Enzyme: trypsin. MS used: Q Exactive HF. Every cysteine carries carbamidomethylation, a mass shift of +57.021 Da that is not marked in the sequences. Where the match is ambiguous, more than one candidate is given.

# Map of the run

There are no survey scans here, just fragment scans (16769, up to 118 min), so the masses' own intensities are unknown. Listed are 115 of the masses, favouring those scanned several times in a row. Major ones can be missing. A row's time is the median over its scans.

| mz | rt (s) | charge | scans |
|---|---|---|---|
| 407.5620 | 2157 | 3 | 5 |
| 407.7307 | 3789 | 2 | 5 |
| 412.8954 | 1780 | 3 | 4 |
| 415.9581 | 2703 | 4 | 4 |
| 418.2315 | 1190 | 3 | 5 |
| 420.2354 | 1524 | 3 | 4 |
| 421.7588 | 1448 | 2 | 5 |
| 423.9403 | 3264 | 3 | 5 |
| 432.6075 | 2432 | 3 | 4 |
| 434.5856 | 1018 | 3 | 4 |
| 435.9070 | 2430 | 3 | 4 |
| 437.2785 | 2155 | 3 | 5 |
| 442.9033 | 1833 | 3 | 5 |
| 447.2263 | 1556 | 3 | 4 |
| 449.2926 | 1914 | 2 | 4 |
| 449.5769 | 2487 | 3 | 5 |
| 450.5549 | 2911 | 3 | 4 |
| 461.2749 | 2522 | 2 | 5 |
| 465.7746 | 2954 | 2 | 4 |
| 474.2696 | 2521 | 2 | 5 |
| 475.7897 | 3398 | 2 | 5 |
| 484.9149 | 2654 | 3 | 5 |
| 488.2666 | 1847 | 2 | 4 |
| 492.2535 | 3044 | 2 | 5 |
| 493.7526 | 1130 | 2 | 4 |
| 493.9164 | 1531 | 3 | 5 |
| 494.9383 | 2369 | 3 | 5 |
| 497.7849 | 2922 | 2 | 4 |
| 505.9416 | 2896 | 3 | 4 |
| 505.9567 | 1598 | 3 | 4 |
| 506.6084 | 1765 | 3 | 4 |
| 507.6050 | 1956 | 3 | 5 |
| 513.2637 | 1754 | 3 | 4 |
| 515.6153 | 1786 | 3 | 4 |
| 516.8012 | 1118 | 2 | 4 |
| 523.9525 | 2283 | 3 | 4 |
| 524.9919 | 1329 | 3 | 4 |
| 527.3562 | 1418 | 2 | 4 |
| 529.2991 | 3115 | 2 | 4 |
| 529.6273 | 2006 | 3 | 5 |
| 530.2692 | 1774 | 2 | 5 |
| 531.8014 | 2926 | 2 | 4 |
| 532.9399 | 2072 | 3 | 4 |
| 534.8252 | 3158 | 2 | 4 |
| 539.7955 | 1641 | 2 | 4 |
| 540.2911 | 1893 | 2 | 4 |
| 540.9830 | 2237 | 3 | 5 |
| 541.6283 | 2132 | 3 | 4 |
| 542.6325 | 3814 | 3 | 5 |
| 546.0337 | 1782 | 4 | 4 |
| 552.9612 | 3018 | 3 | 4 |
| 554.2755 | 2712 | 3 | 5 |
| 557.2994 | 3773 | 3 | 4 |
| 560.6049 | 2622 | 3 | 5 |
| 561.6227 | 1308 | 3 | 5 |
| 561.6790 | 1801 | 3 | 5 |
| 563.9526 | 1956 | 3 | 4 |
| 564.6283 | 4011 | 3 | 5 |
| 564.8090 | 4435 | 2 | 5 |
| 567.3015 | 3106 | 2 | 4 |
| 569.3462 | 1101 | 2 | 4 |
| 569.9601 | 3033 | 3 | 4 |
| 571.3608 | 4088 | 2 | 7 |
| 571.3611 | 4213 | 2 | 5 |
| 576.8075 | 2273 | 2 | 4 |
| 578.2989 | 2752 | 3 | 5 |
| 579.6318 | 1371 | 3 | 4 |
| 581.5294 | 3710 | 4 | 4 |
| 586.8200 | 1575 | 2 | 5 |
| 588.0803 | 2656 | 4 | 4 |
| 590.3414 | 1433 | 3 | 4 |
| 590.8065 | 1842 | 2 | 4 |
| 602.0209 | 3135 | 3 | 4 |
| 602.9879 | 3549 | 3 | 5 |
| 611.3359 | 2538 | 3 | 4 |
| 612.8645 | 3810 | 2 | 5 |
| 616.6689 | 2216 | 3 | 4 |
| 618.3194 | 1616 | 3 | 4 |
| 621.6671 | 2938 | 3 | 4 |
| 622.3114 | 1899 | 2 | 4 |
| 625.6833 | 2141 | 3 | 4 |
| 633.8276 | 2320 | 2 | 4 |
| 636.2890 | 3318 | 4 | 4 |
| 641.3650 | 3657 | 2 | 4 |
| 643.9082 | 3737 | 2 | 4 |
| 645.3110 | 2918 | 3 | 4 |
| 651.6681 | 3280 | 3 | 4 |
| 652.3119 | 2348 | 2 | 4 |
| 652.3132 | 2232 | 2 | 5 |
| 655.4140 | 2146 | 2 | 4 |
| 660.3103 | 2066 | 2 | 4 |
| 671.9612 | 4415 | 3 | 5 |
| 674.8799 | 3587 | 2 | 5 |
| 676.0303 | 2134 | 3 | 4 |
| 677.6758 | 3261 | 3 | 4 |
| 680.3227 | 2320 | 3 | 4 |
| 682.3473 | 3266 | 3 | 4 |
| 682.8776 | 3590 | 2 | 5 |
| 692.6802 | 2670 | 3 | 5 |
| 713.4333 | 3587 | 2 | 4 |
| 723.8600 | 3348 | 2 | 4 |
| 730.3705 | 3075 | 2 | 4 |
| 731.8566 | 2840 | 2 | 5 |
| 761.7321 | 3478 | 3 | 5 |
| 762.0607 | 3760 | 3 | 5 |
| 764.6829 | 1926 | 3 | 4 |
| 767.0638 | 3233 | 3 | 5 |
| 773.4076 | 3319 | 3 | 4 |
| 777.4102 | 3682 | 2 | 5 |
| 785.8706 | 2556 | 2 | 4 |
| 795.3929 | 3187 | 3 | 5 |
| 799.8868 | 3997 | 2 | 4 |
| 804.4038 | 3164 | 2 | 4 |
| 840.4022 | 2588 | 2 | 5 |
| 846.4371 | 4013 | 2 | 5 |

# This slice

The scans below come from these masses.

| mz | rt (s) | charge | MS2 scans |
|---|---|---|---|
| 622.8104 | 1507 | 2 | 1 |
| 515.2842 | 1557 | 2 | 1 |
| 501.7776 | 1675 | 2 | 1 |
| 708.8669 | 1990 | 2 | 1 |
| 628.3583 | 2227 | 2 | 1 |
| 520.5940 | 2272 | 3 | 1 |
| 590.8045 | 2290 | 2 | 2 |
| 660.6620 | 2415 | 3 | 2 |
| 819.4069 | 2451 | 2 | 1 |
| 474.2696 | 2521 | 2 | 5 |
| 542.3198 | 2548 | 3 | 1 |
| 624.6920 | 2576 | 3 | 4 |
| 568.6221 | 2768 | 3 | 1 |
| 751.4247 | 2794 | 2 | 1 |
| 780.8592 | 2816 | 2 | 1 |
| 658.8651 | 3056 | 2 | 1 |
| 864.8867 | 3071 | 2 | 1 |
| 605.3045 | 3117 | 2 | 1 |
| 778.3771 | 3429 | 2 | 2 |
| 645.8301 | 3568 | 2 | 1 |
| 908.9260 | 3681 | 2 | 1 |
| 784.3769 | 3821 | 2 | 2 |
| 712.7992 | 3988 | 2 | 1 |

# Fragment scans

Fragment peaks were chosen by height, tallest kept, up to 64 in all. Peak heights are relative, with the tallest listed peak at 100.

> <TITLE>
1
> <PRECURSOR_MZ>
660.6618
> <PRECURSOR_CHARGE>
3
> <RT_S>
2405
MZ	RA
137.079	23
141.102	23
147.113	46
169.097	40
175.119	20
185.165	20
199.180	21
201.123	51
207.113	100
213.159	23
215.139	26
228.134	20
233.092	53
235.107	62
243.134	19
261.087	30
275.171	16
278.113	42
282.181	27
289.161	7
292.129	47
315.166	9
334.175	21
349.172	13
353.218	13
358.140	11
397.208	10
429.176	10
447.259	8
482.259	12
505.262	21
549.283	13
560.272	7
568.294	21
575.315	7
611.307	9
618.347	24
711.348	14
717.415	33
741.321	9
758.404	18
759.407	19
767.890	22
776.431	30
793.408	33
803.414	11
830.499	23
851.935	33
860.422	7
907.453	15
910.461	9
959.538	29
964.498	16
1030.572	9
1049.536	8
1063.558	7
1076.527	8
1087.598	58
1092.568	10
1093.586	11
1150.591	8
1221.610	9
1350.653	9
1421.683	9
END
Peak annotations: 147.113 y1+ +K; 349.172 y3+ +DS; 549.283 y5+ +SL; 793.408 y7+ +PF; 397.208 y7++; 907.453 y8+ +N; 1092.568 y10+ +GK; 1221.610 y11+ +E; 611.307 y11++; 1350.653 y12+ +E; 1421.683 y13+ +A; 711.348 y13++; 767.890 y14++ +L; 803.414 y15++ +A; 851.935 y16++ +P; 568.294 y16+++; 278.113 b2+ +YN; 261.087 b2-NH3+; 358.140 b3-NH3+; 429.176 b4-NH3+; 282.181 internal-PAL; 315.166 internal-EGK; 353.218 internal-PALA; 482.259 internal-PALAE; 560.272 internal-PFSLD
Match: YNPALAEEGKNPFSLDSK
Chance of being right: 99%
Also possible: none found

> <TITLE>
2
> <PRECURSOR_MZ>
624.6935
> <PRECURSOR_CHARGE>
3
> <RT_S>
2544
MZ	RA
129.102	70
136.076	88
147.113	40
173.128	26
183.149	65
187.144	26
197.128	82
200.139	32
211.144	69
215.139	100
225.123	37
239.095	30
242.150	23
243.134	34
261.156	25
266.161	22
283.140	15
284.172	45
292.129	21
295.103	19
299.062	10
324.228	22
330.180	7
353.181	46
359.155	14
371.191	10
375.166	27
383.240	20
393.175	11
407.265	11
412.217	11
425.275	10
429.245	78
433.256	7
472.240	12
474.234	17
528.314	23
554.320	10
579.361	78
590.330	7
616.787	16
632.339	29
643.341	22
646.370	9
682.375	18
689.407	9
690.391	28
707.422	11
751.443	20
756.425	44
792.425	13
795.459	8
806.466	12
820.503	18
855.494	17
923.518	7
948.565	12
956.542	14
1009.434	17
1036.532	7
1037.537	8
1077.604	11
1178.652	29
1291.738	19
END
Peak annotations: none made
Match: unidentified

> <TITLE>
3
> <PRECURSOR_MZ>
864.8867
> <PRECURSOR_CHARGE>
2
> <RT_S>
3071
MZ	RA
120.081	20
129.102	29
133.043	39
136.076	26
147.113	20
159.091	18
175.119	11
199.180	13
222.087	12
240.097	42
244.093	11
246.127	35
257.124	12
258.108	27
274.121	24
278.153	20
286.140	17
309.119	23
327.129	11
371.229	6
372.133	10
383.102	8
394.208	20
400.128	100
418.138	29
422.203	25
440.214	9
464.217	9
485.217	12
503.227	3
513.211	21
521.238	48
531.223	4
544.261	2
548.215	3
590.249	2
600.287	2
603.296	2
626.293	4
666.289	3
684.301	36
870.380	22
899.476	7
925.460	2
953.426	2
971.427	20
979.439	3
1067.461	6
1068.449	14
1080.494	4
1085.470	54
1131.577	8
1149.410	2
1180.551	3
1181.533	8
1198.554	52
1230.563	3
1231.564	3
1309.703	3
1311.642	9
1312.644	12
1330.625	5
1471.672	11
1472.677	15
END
Peak annotations: 147.113 y1+ +K; 278.153 y2+ +M; 464.217 y4+ +GE; 521.238 y5+ +G; 684.301 y6+ +Y; 870.380 y7+ +W; 971.427 y8+ +T; 1085.470 y9+ +N; 1198.554 y10+ +I; 1311.642 y11+ +I; 1471.672 y12+ +C; 258.108 b2+ +EQ; 418.138 b3+ +C; 531.223 b4+ +I; 129.102 y1-H2O+; 503.227 y5-H2O+; 666.289 y6-H2O+; 953.426 y8-H2O+; 1067.461 y9-H2O+; 1068.449 y9-NH3+; 1180.551 y10-H2O+; 1181.533 y10-NH3+; 240.097 b2-H2O+; 400.128 b3-H2O+; 513.211 b4-H2O+; 626.293 b5-H2O+; 244.093 internal-GGE; 246.127 internal-CI-CO; 274.121 internal-CI; 133.043 C(cam) immonium; 136.076 Y immonium; 159.091 W immonium; 1312.644 y11+ isotope; 1472.677 y12+ isotope
Match: EQCIINTWYGGEMK
Chance of being right: 99%
Also possible: none found

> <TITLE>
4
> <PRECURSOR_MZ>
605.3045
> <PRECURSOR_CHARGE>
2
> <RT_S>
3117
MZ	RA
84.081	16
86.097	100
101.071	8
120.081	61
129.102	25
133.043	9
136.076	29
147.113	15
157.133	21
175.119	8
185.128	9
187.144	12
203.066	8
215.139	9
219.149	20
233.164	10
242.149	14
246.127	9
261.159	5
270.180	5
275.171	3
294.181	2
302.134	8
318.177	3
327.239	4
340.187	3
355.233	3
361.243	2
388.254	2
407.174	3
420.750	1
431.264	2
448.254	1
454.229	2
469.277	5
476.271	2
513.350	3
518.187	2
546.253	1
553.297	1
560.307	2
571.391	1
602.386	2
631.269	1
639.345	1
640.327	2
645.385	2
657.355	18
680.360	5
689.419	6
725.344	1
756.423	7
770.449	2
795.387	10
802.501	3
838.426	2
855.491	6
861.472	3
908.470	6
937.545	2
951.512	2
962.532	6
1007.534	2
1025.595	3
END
Peak annotations: 147.113 y1+ +K; 361.243 y3+ +TI; 476.271 y4+ +D; 680.360 y6+ +GF; 795.387 y7+ +D; 908.470 y8+ +L; 1007.534 y9+ +V; 203.066 b2+ +SD; 302.134 b3+ +V; 129.102 y1-H2O+; 187.144 internal-TI-CO; 215.139 internal-TI; 84.081 K-NH3 immonium; 86.097 L/I immonium; 120.081 F immonium
Match: SDVLDGFDTIK
Chance of being right: 99%
Also possible: none found

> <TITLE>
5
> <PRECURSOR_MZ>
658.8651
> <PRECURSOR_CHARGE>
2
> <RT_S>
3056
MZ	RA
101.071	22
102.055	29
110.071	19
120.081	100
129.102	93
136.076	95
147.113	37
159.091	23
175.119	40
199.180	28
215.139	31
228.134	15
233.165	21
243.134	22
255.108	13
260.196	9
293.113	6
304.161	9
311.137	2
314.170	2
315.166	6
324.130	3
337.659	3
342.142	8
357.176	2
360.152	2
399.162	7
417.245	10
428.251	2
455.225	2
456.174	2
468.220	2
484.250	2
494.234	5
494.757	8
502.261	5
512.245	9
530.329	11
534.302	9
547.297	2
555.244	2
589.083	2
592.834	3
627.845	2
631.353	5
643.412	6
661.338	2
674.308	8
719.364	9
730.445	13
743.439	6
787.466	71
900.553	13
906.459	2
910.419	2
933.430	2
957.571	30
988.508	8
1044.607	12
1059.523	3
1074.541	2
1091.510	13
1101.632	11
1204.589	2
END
Peak annotations: 175.119 y1+ +R; 304.161 y2+ +E; 417.245 y3+ +L; 530.329 y4+ +L; 643.412 y5+ +L; 730.445 y6+ +S; 787.466 y7+ +G; 900.553 y8+ +L; 957.571 y9+ +G; 1044.607 y10+ +S; 1101.632 y11+ +G; 360.152 b5+; 674.308 b9+; 592.834 y12-H2O++; 255.108 b4-H2O+; 342.142 b5-H2O+; 399.162 b6-H2O+; 512.245 b7-H2O+; 228.134 internal-GLG; 315.166 internal-GSGL; 102.055 E immonium
Match: GGTGSGLGSLLLER
Chance of being right: 99%
Also possible: none found

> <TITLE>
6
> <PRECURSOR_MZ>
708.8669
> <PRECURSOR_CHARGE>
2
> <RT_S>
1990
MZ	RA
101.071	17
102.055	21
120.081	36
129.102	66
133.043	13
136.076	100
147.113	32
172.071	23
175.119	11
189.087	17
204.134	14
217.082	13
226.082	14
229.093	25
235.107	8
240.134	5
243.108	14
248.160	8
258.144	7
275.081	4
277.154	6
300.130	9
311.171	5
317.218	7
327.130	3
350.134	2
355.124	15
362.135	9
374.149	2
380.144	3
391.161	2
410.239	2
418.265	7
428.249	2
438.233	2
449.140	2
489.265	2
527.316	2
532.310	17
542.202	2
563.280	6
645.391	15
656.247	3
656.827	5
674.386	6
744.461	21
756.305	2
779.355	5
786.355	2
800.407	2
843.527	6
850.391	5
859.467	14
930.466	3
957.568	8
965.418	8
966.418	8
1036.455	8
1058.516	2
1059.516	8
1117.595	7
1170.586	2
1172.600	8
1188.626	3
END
Peak annotations: 147.113 y1+ +K; 204.134 y2+ +G; 317.218 y3+ +L; 418.265 y4+ +T; 532.310 y5+ +N; 645.391 y6+ +I; 744.461 y7+ +V; 843.527 y8+ +V; 957.568 y9+ +N; 1117.595 y10+ +C; 172.071 b2+ +NG; 229.093 b3+ +G; 300.130 b4+ +A; 129.102 y1-H2O+; 656.247 b7-NH3+; 374.149 internal-CNV; 428.249 internal-VINT; 133.043 C(cam) immonium
Match: NGGACNVVINTLGK
Chance of being right: 99%
Also possible: none found

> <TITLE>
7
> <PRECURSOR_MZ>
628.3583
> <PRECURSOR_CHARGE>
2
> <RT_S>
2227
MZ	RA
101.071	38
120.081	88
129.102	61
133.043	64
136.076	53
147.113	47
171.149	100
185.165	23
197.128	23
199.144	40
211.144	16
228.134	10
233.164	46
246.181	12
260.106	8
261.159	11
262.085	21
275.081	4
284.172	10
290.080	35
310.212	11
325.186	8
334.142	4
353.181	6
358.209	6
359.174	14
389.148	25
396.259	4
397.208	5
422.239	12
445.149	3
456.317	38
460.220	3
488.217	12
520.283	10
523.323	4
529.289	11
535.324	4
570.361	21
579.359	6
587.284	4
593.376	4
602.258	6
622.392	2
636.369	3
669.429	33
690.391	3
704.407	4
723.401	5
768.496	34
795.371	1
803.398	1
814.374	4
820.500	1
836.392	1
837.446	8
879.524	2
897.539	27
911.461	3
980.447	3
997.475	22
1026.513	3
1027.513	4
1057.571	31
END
Peak annotations: 147.113 y1+ +K; 246.181 y2+ +V; 456.317 y4+ +PL; 570.361 y5+ +N; 669.429 y6+ +V; 768.496 y7+ +V; 897.539 y8+ +E; 1057.571 y9+ +C; 529.289 y9++; 199.144 b2+ +VV; 359.174 b3+ +C; 488.217 b4+ +E; 587.284 b5+ +V; 129.102 y1-H2O+; 879.524 y8-H2O+; 520.283 y9-H2O++; 171.149 a2+; 460.220 a4+; 310.212 internal-PLV; 325.186 internal-NPL; 389.148 internal-VCE; 133.043 C(cam) immonium
Match: VVCEVVNPLVK
Chance of being right: 99%
Also possible: none found

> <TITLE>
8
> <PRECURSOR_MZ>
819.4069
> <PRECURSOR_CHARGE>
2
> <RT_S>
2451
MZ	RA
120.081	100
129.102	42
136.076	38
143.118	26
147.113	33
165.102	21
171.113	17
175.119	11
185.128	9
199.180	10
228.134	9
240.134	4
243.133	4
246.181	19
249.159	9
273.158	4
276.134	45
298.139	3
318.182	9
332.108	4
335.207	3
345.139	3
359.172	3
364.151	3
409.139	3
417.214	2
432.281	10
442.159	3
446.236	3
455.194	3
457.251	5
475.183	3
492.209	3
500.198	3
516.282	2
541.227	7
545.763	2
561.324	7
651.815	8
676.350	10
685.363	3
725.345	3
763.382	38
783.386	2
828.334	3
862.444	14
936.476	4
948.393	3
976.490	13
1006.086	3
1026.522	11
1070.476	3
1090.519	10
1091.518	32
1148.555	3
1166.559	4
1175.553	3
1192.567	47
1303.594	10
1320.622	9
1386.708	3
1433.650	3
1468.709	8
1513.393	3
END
Peak annotations: 147.113 y1+ +K; 246.181 y2+ +V; 432.281 y4+ +SV; 561.324 y5+ +E; 676.350 y6+ +D; 763.382 y7+ +S; 862.444 y8+ +V; 976.490 y9+ +N; 1091.518 y10+ +D; 1192.567 y11+ +T; 1320.622 y12+ +Q; 171.113 b2+ +GI; 318.182 b3+ +F; 446.236 b4+ +Q; 129.102 y1-H2O+; 1303.594 y12-NH3+; 651.815 y12-H2O++; 725.345 y13-H2O++; 143.118 a2+; 276.134 internal-FQ; 332.108 internal-SDE; 345.139 internal-QTD; 492.209 internal-FQTD; 120.081 F immonium
Match: GIFQTDNVSDESVVK
Chance of being right: 99%
Also possible: none found

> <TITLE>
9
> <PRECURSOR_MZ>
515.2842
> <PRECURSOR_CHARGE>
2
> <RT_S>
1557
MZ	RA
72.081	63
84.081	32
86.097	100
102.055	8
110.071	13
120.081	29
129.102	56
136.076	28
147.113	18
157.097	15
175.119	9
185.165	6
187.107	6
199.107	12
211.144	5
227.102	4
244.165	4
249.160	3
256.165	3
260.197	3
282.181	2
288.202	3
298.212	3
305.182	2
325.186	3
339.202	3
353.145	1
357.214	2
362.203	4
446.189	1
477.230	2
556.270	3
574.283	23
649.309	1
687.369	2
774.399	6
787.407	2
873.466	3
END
Peak annotations: 147.113 y1+ +K; 305.182 y3+ +TG; 362.203 y4+ +G; 477.230 y5+ +N[Deamidated]; 574.283 y6+ +P; 687.369 y7+ +L; 774.399 y8+ +S; 873.466 y9+ +V; 157.097 b2+ +GV; 256.165 b3+ +V; 187.107 y2-NH3+; 556.270 y6-H2O+; 325.186 b4-H2O+; 129.102 a2+; 211.144 internal-LP; 72.081 V immonium; 84.081 K-NH3 immonium; 86.097 L/I immonium
Match: GVVSLPN[Deamidated]GTGK
Chance of being right: 99%
Also possible: none found

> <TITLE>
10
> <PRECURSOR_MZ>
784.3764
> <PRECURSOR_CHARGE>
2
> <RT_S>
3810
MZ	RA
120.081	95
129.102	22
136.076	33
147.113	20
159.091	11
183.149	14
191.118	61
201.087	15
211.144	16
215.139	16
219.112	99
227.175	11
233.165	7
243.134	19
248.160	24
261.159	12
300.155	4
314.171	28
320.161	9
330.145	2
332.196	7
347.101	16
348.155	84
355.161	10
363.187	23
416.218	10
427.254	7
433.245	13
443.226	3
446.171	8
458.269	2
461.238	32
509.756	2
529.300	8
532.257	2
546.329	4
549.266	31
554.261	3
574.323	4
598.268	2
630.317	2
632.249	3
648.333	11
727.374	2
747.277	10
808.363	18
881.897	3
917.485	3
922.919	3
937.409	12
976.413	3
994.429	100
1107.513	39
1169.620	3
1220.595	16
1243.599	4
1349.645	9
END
Peak annotations: 147.113 y1+ +K; 248.160 y2+ +T; 363.187 y3+ +D; 549.266 y4+ +W; 648.333 y5+ +V; 808.363 y6+ +C; 937.409 y7+ +E; 994.429 y8+ +G; 1107.513 y9+ +L; 554.261 y9++; 1220.595 y10+ +L; 1349.645 y11+ +E; 219.112 b2+ +FA; 348.155 b3+ +E; 461.238 b4+ +L; 574.323 b5+ +L; 129.102 y1-H2O+; 976.413 y8-H2O+; 330.145 b3-H2O+; 443.226 b4-H2O+; 191.118 a2+; 320.161 a3+; 433.245 a4+; 546.329 a5+; 201.087 internal-AE; 215.139 internal-EL-CO; 227.175 internal-LL; 243.134 internal-EL; 300.155 internal-LGE; 314.171 internal-AEL; 347.101 internal-GEC; 427.254 internal-AELL; 446.171 internal-GECV; 120.081 F immonium; 159.091 W immonium
Match: FAELLGECVWDTK
Chance of being right: 99%
Also possible: none found

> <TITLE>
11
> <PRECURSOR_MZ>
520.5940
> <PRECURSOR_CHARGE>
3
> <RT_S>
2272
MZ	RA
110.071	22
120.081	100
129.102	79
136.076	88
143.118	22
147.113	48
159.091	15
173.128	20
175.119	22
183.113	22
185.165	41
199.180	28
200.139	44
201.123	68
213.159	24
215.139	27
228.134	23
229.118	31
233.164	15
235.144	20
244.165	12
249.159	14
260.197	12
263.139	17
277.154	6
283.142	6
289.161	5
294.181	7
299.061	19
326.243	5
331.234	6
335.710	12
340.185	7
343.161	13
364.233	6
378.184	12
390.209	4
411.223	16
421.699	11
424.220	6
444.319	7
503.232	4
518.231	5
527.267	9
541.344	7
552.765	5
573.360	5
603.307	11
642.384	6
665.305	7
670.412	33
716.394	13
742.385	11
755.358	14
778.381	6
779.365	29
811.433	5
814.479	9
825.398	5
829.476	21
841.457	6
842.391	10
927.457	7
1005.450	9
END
Peak annotations: 175.119 y1+ +R; 390.209 y4+ +GTG; 527.267 y5+ +H; 755.358 y7+ +PM; 378.184 y7++; 842.391 y8+ +S; 421.699 y8++; 1005.450 y9+ +Y; 503.232 y9++; 552.765 y10++ +V; 229.118 b2+ +DL; 343.161 b3+ +N; 201.123 a2+; 110.071 H immonium; 136.076 Y immonium
Match: DLNIVYSPMHGTGR
Chance of being right: 99%
Also possible: none found

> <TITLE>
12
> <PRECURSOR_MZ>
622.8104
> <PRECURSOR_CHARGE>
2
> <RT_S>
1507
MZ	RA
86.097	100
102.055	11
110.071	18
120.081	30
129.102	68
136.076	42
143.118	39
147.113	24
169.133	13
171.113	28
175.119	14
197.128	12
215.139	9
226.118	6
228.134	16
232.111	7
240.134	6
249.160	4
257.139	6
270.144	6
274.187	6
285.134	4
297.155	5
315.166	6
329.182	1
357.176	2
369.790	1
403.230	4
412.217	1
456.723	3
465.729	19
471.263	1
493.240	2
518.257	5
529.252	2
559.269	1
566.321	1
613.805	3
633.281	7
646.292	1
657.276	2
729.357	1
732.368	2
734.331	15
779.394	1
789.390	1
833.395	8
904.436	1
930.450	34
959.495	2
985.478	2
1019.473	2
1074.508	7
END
Peak annotations: none made
Match: no confident match

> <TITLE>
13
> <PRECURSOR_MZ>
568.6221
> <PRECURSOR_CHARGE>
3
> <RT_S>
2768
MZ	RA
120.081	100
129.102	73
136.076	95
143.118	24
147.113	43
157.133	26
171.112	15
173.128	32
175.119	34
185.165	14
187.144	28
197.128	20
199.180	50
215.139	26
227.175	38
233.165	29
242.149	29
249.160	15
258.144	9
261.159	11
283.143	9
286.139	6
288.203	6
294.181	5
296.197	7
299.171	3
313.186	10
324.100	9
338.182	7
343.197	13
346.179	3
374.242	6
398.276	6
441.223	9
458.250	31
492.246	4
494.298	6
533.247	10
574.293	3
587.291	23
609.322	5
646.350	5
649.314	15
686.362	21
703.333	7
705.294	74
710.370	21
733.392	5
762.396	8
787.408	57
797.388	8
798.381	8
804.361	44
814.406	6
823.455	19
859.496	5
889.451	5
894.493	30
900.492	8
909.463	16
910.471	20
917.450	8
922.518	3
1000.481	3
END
Peak annotations: 175.119 y1+ +R; 458.250 y3+ +PW; 587.291 y4+ +E; 686.362 y5+ +V; 787.408 y6+ +T; 900.492 y7+ +I; 533.247 b4+; 705.294 b6+ +GD; 804.361 b7+ +V; 917.450 b8+ +I; 441.223 y3-NH3+; 1000.481 b9-H2O+; 889.451 a8+; 120.081 F immonium
Match: RFNDGDVITVEPWR
Chance of being right: 99%
Also possible: none found

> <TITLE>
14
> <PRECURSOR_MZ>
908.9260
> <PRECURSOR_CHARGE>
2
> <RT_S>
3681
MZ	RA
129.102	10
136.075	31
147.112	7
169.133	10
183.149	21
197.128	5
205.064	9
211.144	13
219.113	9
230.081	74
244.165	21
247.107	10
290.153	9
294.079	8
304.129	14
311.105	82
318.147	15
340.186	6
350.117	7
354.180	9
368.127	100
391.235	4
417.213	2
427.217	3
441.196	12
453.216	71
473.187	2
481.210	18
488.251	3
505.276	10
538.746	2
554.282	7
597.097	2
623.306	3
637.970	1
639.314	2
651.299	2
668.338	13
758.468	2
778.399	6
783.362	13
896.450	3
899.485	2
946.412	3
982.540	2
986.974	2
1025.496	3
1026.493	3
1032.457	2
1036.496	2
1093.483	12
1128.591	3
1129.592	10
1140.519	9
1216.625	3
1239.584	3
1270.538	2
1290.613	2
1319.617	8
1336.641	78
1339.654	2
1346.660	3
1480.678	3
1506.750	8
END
Peak annotations: 147.112 y1+ +K; 244.165 y2+ +P; 391.235 y3+ +F; 505.276 y4+ +N; 668.338 y5+ +Y; 783.362 y6+ +D; 896.450 y7+ +I; 1025.496 y8+ +E; 1140.519 y9+ +D; 1239.584 y10+ +V; 1336.641 y11+ +P; 1506.750 y13+ +GI; 311.105 b2+ +YM[Oxidation]; 368.127 b3+ +G; 481.210 b4+ +I; 129.102 y1-H2O+; 488.251 y4-NH3+; 1319.617 y11-NH3+; 247.107 b2-CH4SO+; 304.129 b3-CH4SO+; 350.117 b3-H2O+; 417.213 b4-CH4SO+; 453.216 a4+; 169.133 internal-PV-CO; 183.149 internal-IP-CO; 197.128 internal-PV; 205.064 internal-M[Oxidation]G; 211.144 internal-IP; 318.147 internal-M[Oxidation]GI; 441.196 internal-PVDE; 473.187 internal-DEID; 554.282 internal-PVDEI; 136.075 Y immonium; 1026.493 y8+ isotope
Match: YM[Oxidation]GIPVDEIDYNFPK
Chance of being right: 99%
Also possible: none found

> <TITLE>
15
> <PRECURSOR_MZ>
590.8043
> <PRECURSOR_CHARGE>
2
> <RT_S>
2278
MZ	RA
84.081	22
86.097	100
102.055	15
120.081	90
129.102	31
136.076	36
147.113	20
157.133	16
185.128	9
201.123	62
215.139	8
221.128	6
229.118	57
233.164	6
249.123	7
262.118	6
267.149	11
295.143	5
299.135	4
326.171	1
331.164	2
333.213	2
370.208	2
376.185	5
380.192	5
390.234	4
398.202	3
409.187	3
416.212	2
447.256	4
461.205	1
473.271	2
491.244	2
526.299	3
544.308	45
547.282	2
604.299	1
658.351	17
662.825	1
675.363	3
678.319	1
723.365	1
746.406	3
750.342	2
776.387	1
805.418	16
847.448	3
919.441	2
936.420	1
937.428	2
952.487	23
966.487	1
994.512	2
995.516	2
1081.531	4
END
Peak annotations: 147.113 y1+ +K; 333.213 y3+ +SV; 390.234 y4+ +G; 447.256 y5+ +G; 544.308 y6+ +P; 658.351 y7+ +N; 805.418 y8+ +F; 952.487 y9+ +F; 1081.531 y10+ +E; 229.118 b2+ +VE; 376.185 b3+ +F; 129.102 y1-H2O+; 526.299 y6-H2O+; 201.123 a2+; 262.118 internal-FN; 267.149 internal-FF-CO; 295.143 internal-FF; 299.135 internal-PGGS; 398.202 internal-PGGSV; 409.187 internal-FFN; 84.081 K-NH3 immonium; 102.055 E immonium; 120.081 F immonium
Match: VEFFNPGGSVK
Chance of being right: 99%
Also possible: none found

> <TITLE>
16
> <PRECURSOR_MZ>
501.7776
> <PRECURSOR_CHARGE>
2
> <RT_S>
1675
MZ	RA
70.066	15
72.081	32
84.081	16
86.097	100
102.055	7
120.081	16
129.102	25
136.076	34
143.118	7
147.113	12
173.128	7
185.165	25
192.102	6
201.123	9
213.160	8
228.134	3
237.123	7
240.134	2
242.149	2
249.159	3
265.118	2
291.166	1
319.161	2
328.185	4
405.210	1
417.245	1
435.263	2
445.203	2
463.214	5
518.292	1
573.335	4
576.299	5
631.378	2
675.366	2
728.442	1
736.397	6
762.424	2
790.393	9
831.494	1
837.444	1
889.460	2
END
Peak annotations: 147.113 y1+ +K; 319.161 y3+ +DG; 463.214 y5+ +GS; 576.299 y6+ +L; 675.366 y7+ +V; 790.393 y8+ +N[Deamidated]; 889.460 y9+ +V; 213.160 b2+ +IV; 328.185 b3+ +N[Deamidated]; 129.102 y1-H2O+; 445.203 y5-H2O+; 185.165 a2+; 72.081 V immonium; 84.081 K-NH3 immonium; 86.097 L/I immonium
Match: IVN[Deamidated]VLGSDGK
Chance of being right: 99%
Also possible: none found

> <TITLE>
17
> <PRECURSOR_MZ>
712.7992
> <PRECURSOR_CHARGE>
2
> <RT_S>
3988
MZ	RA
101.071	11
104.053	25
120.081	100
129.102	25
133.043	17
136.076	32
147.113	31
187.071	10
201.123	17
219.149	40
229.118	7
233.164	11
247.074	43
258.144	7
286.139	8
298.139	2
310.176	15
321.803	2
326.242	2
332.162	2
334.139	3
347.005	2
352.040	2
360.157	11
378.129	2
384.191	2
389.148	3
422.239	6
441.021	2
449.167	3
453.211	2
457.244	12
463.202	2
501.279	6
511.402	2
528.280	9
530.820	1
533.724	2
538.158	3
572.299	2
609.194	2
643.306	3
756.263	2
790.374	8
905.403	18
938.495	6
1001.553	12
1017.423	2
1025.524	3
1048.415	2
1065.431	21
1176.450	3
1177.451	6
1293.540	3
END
Peak annotations: 147.113 y1+ +K; 310.176 y2+ +Y; 457.244 y3+ +F; 528.280 y4+ +A; 643.306 y5+ +D; 790.374 y6+ +F; 905.403 y7+ +D; 1065.431 y8+ +C; 1293.540 y10+ +DI; 247.074 b2+ +MD; 360.157 b3+ +I; 129.102 y1-H2O+; 1048.415 y8-NH3+; 332.162 a3+; 187.071 internal-DA; 201.123 internal-DI-CO; 229.118 internal-DI; 334.139 internal-FDA; 378.129 internal-DFD; 389.148 internal-DIC; 449.167 internal-DFDA; 538.158 internal-CDFD; 104.053 M immonium; 120.081 F immonium; 133.043 C(cam) immonium; 136.076 Y immonium
Match: MDICDFDAFYK
Chance of being right: 99%
Also possible: none found

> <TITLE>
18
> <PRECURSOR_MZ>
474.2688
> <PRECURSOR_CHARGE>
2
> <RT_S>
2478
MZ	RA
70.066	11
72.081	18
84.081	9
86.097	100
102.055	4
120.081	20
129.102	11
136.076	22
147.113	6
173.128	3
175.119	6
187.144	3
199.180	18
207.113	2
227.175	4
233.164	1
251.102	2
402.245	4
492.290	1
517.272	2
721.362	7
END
Peak annotations: 175.119 y1+ +R; 402.245 y3+ +NL; 517.272 y4+ +D; 721.362 y6+ +GF; 227.175 b2+ +II; 199.180 a2+; 86.097 L/I immonium; 120.081 F immonium
Match: IIGFDNLR
Chance of being right: 95%
Also possible: none found

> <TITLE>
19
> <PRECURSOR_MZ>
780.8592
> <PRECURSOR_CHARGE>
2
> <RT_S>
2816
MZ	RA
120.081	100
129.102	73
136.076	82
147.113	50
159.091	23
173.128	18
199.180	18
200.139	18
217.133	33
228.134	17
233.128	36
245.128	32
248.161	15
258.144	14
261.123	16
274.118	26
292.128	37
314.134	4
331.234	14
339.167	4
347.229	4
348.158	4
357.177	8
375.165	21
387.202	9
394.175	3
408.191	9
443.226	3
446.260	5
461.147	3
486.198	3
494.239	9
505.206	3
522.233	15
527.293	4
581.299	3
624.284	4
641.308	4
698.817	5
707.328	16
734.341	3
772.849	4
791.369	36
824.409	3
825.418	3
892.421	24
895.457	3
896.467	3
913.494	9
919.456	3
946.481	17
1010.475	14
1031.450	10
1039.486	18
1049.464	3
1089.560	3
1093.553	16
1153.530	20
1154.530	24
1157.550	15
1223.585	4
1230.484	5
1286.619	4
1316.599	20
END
Peak annotations: 147.113 y1+ +K; 331.234 y3+ +LA; 446.260 y4+ +D; 734.341 y6+ +CQ; 791.369 y7+ +G; 892.421 y8+ +T; 1039.486 y9+ +F; 1153.530 y10+ +N; 1316.599 y11+ +Y; 707.328 y12++ +P; 245.128 b2+ +FP; 408.191 b3+ +Y; 522.233 b4+ +N; 1230.484 b10+; 129.102 y1-H2O+; 200.139 y2-H2O+; 698.817 y12-NH3++; 505.206 b4-NH3+; 217.133 a2+; 494.239 a4+; 233.128 internal-PY-CO; 261.123 internal-PY; 357.177 internal-QDL; 375.165 internal-PYN; 461.147 internal-GCQD; 120.081 F immonium; 136.076 Y immonium; 1154.530 y10+ isotope
Match: FPYNFTGCQDLAK
Chance of being right: 99%
Also possible: none found

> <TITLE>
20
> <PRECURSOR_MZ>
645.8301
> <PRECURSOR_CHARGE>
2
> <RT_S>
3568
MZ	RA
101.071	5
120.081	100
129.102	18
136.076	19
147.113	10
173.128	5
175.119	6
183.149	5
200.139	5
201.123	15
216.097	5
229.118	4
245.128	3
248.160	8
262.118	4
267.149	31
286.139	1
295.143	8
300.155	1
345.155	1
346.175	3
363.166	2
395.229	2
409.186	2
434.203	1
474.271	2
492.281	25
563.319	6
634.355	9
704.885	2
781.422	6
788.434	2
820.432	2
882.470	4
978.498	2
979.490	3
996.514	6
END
Peak annotations: 147.113 y1+ +K; 248.160 y2+ +T; 395.229 y3+ +F; 492.281 y4+ +P; 563.319 y5+ +A; 634.355 y6+ +A; 781.422 y7+ +F; 882.470 y8+ +T; 996.514 y9+ +N; 295.143 b2+ +FF; 409.186 b3+ +N; 129.102 y1-H2O+; 474.271 y4-H2O+; 978.498 y9-H2O+; 979.490 y9-NH3+; 267.149 a2+; 216.097 internal-NT; 245.128 internal-PF; 262.118 internal-FN; 345.155 internal-FNT-H2O; 346.175 internal-PFT; 363.166 internal-FNT; 434.203 internal-NTFA; 120.081 F immonium
Match: FFNTFAAPFTK
Chance of being right: 99%
Also possible: none found

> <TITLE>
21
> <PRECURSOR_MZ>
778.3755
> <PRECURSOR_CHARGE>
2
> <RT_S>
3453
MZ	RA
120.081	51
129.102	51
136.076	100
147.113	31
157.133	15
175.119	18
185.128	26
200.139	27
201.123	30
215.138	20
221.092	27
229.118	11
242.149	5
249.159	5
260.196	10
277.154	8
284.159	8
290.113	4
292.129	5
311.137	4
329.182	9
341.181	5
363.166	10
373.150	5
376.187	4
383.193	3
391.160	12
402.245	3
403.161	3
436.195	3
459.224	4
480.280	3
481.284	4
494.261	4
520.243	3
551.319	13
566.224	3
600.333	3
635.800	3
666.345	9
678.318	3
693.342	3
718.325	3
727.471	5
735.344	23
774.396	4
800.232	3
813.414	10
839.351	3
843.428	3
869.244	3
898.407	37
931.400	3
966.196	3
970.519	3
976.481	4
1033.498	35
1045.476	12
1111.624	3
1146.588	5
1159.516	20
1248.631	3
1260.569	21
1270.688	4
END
Peak annotations: 147.113 y1+ +K; 260.196 y2+ +L; 480.280 y4+ +GY; 551.319 y5+ +A; 666.345 y6+ +D; 813.414 y7+ +F; 976.481 y8+ +Y; 1033.498 y9+ +G; 1146.588 y10+ +L; 221.092 b2+ +YG; 129.102 y1-H2O+; 290.113 b3-H2O+; 391.160 b4-H2O+; 215.138 internal-TL; 249.159 internal-YL-CO; 277.154 internal-YL; 292.129 internal-AGY; 311.137 internal-YF; 120.081 F immonium; 136.076 Y immonium
Match: YGSTLGYFDAGYLK via the M+1 peak
Chance of being right: 99%
Also possible: none found

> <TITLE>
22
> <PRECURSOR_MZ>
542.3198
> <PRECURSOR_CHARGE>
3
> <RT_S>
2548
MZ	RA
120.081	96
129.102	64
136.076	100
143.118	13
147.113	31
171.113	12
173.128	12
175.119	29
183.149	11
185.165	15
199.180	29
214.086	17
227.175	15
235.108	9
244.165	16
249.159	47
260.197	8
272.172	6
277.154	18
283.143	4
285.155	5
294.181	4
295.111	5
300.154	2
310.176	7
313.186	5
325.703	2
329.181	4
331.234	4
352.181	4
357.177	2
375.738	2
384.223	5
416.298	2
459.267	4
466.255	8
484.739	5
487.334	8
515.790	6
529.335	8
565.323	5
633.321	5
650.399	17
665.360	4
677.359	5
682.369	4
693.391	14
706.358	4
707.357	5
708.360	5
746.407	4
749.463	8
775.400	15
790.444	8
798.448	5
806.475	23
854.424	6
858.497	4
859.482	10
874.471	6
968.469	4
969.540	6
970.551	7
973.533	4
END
Peak annotations: none made
Match: no confident match

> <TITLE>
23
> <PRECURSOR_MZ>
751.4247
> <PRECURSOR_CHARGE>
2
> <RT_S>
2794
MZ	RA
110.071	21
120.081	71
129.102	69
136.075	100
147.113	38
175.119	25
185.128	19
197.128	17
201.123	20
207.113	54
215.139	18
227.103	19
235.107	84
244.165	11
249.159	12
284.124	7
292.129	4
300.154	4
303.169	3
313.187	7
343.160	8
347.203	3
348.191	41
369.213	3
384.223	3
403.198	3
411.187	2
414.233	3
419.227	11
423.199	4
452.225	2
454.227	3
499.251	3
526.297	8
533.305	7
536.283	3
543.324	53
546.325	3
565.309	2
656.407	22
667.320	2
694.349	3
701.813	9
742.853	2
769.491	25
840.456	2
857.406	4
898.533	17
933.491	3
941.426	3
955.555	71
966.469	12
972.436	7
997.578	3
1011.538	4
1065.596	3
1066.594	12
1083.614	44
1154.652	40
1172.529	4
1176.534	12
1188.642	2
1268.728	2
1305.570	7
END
Peak annotations: 175.119 y1+ +R; 347.203 y3+ +AT; 543.324 y5+ +PV; 656.407 y6+ +L; 769.491 y7+ +I; 898.533 y8+ +E; 955.555 y9+ +G; 1083.614 y10+ +Q; 1154.652 y11+ +A; 235.107 b2+ +AY; 348.191 b3+ +I; 419.227 b4+ +A; 526.297 y5-NH3+; 1065.596 y10-H2O+; 1066.594 y10-NH3+; 533.305 y10-H2O++; 207.113 a2+; 185.128 internal-IA; 197.128 internal-PV; 300.154 internal-GEI; 313.187 internal-IAQ; 369.213 internal-PVAT; 136.075 Y immonium
Match: AYIAQGEILPVATR
Chance of being right: 99%
Also possible: none found

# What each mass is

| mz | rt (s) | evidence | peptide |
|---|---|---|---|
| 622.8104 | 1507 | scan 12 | unknown |
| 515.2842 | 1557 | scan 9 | GVVSLPN[Deamidated]GTGK |
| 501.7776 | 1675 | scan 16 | IVN[Deamidated]VLGSDGK |
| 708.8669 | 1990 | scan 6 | NGGACNVVINTLGK |
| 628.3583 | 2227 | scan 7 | VVCEVVNPLVK |
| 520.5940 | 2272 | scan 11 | DLNIVYSPMHGTGR |
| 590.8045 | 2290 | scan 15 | VEFFNPGGSVK |
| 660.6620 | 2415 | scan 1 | YNPALAEEGKNPFSLDSK |
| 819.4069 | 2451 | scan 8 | GIFQTDNVSDESVVK |
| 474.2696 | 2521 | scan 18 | IIGFDNLR |
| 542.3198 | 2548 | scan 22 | unknown |
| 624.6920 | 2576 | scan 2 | unknown |
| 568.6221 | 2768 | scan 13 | RFNDGDVITVEPWR |
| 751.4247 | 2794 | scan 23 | AYIAQGEILPVATR |
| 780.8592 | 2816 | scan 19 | FPYNFTGCQDLAK |
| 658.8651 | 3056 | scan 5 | GGTGSGLGSLLLER |
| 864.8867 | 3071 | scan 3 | EQCIINTWYGGEMK |
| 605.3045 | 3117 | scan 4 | SDVLDGFDTIK |
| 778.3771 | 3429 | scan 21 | YGSTLGYFDAGYLK via the M+1 peak |
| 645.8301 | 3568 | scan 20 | FFNTFAAPFTK |
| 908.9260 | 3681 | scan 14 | YM[Oxidation]GIPVDEIDYNFPK |
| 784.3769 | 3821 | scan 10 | FAELLGECVWDTK |
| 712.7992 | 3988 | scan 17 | MDICDFDAFYK |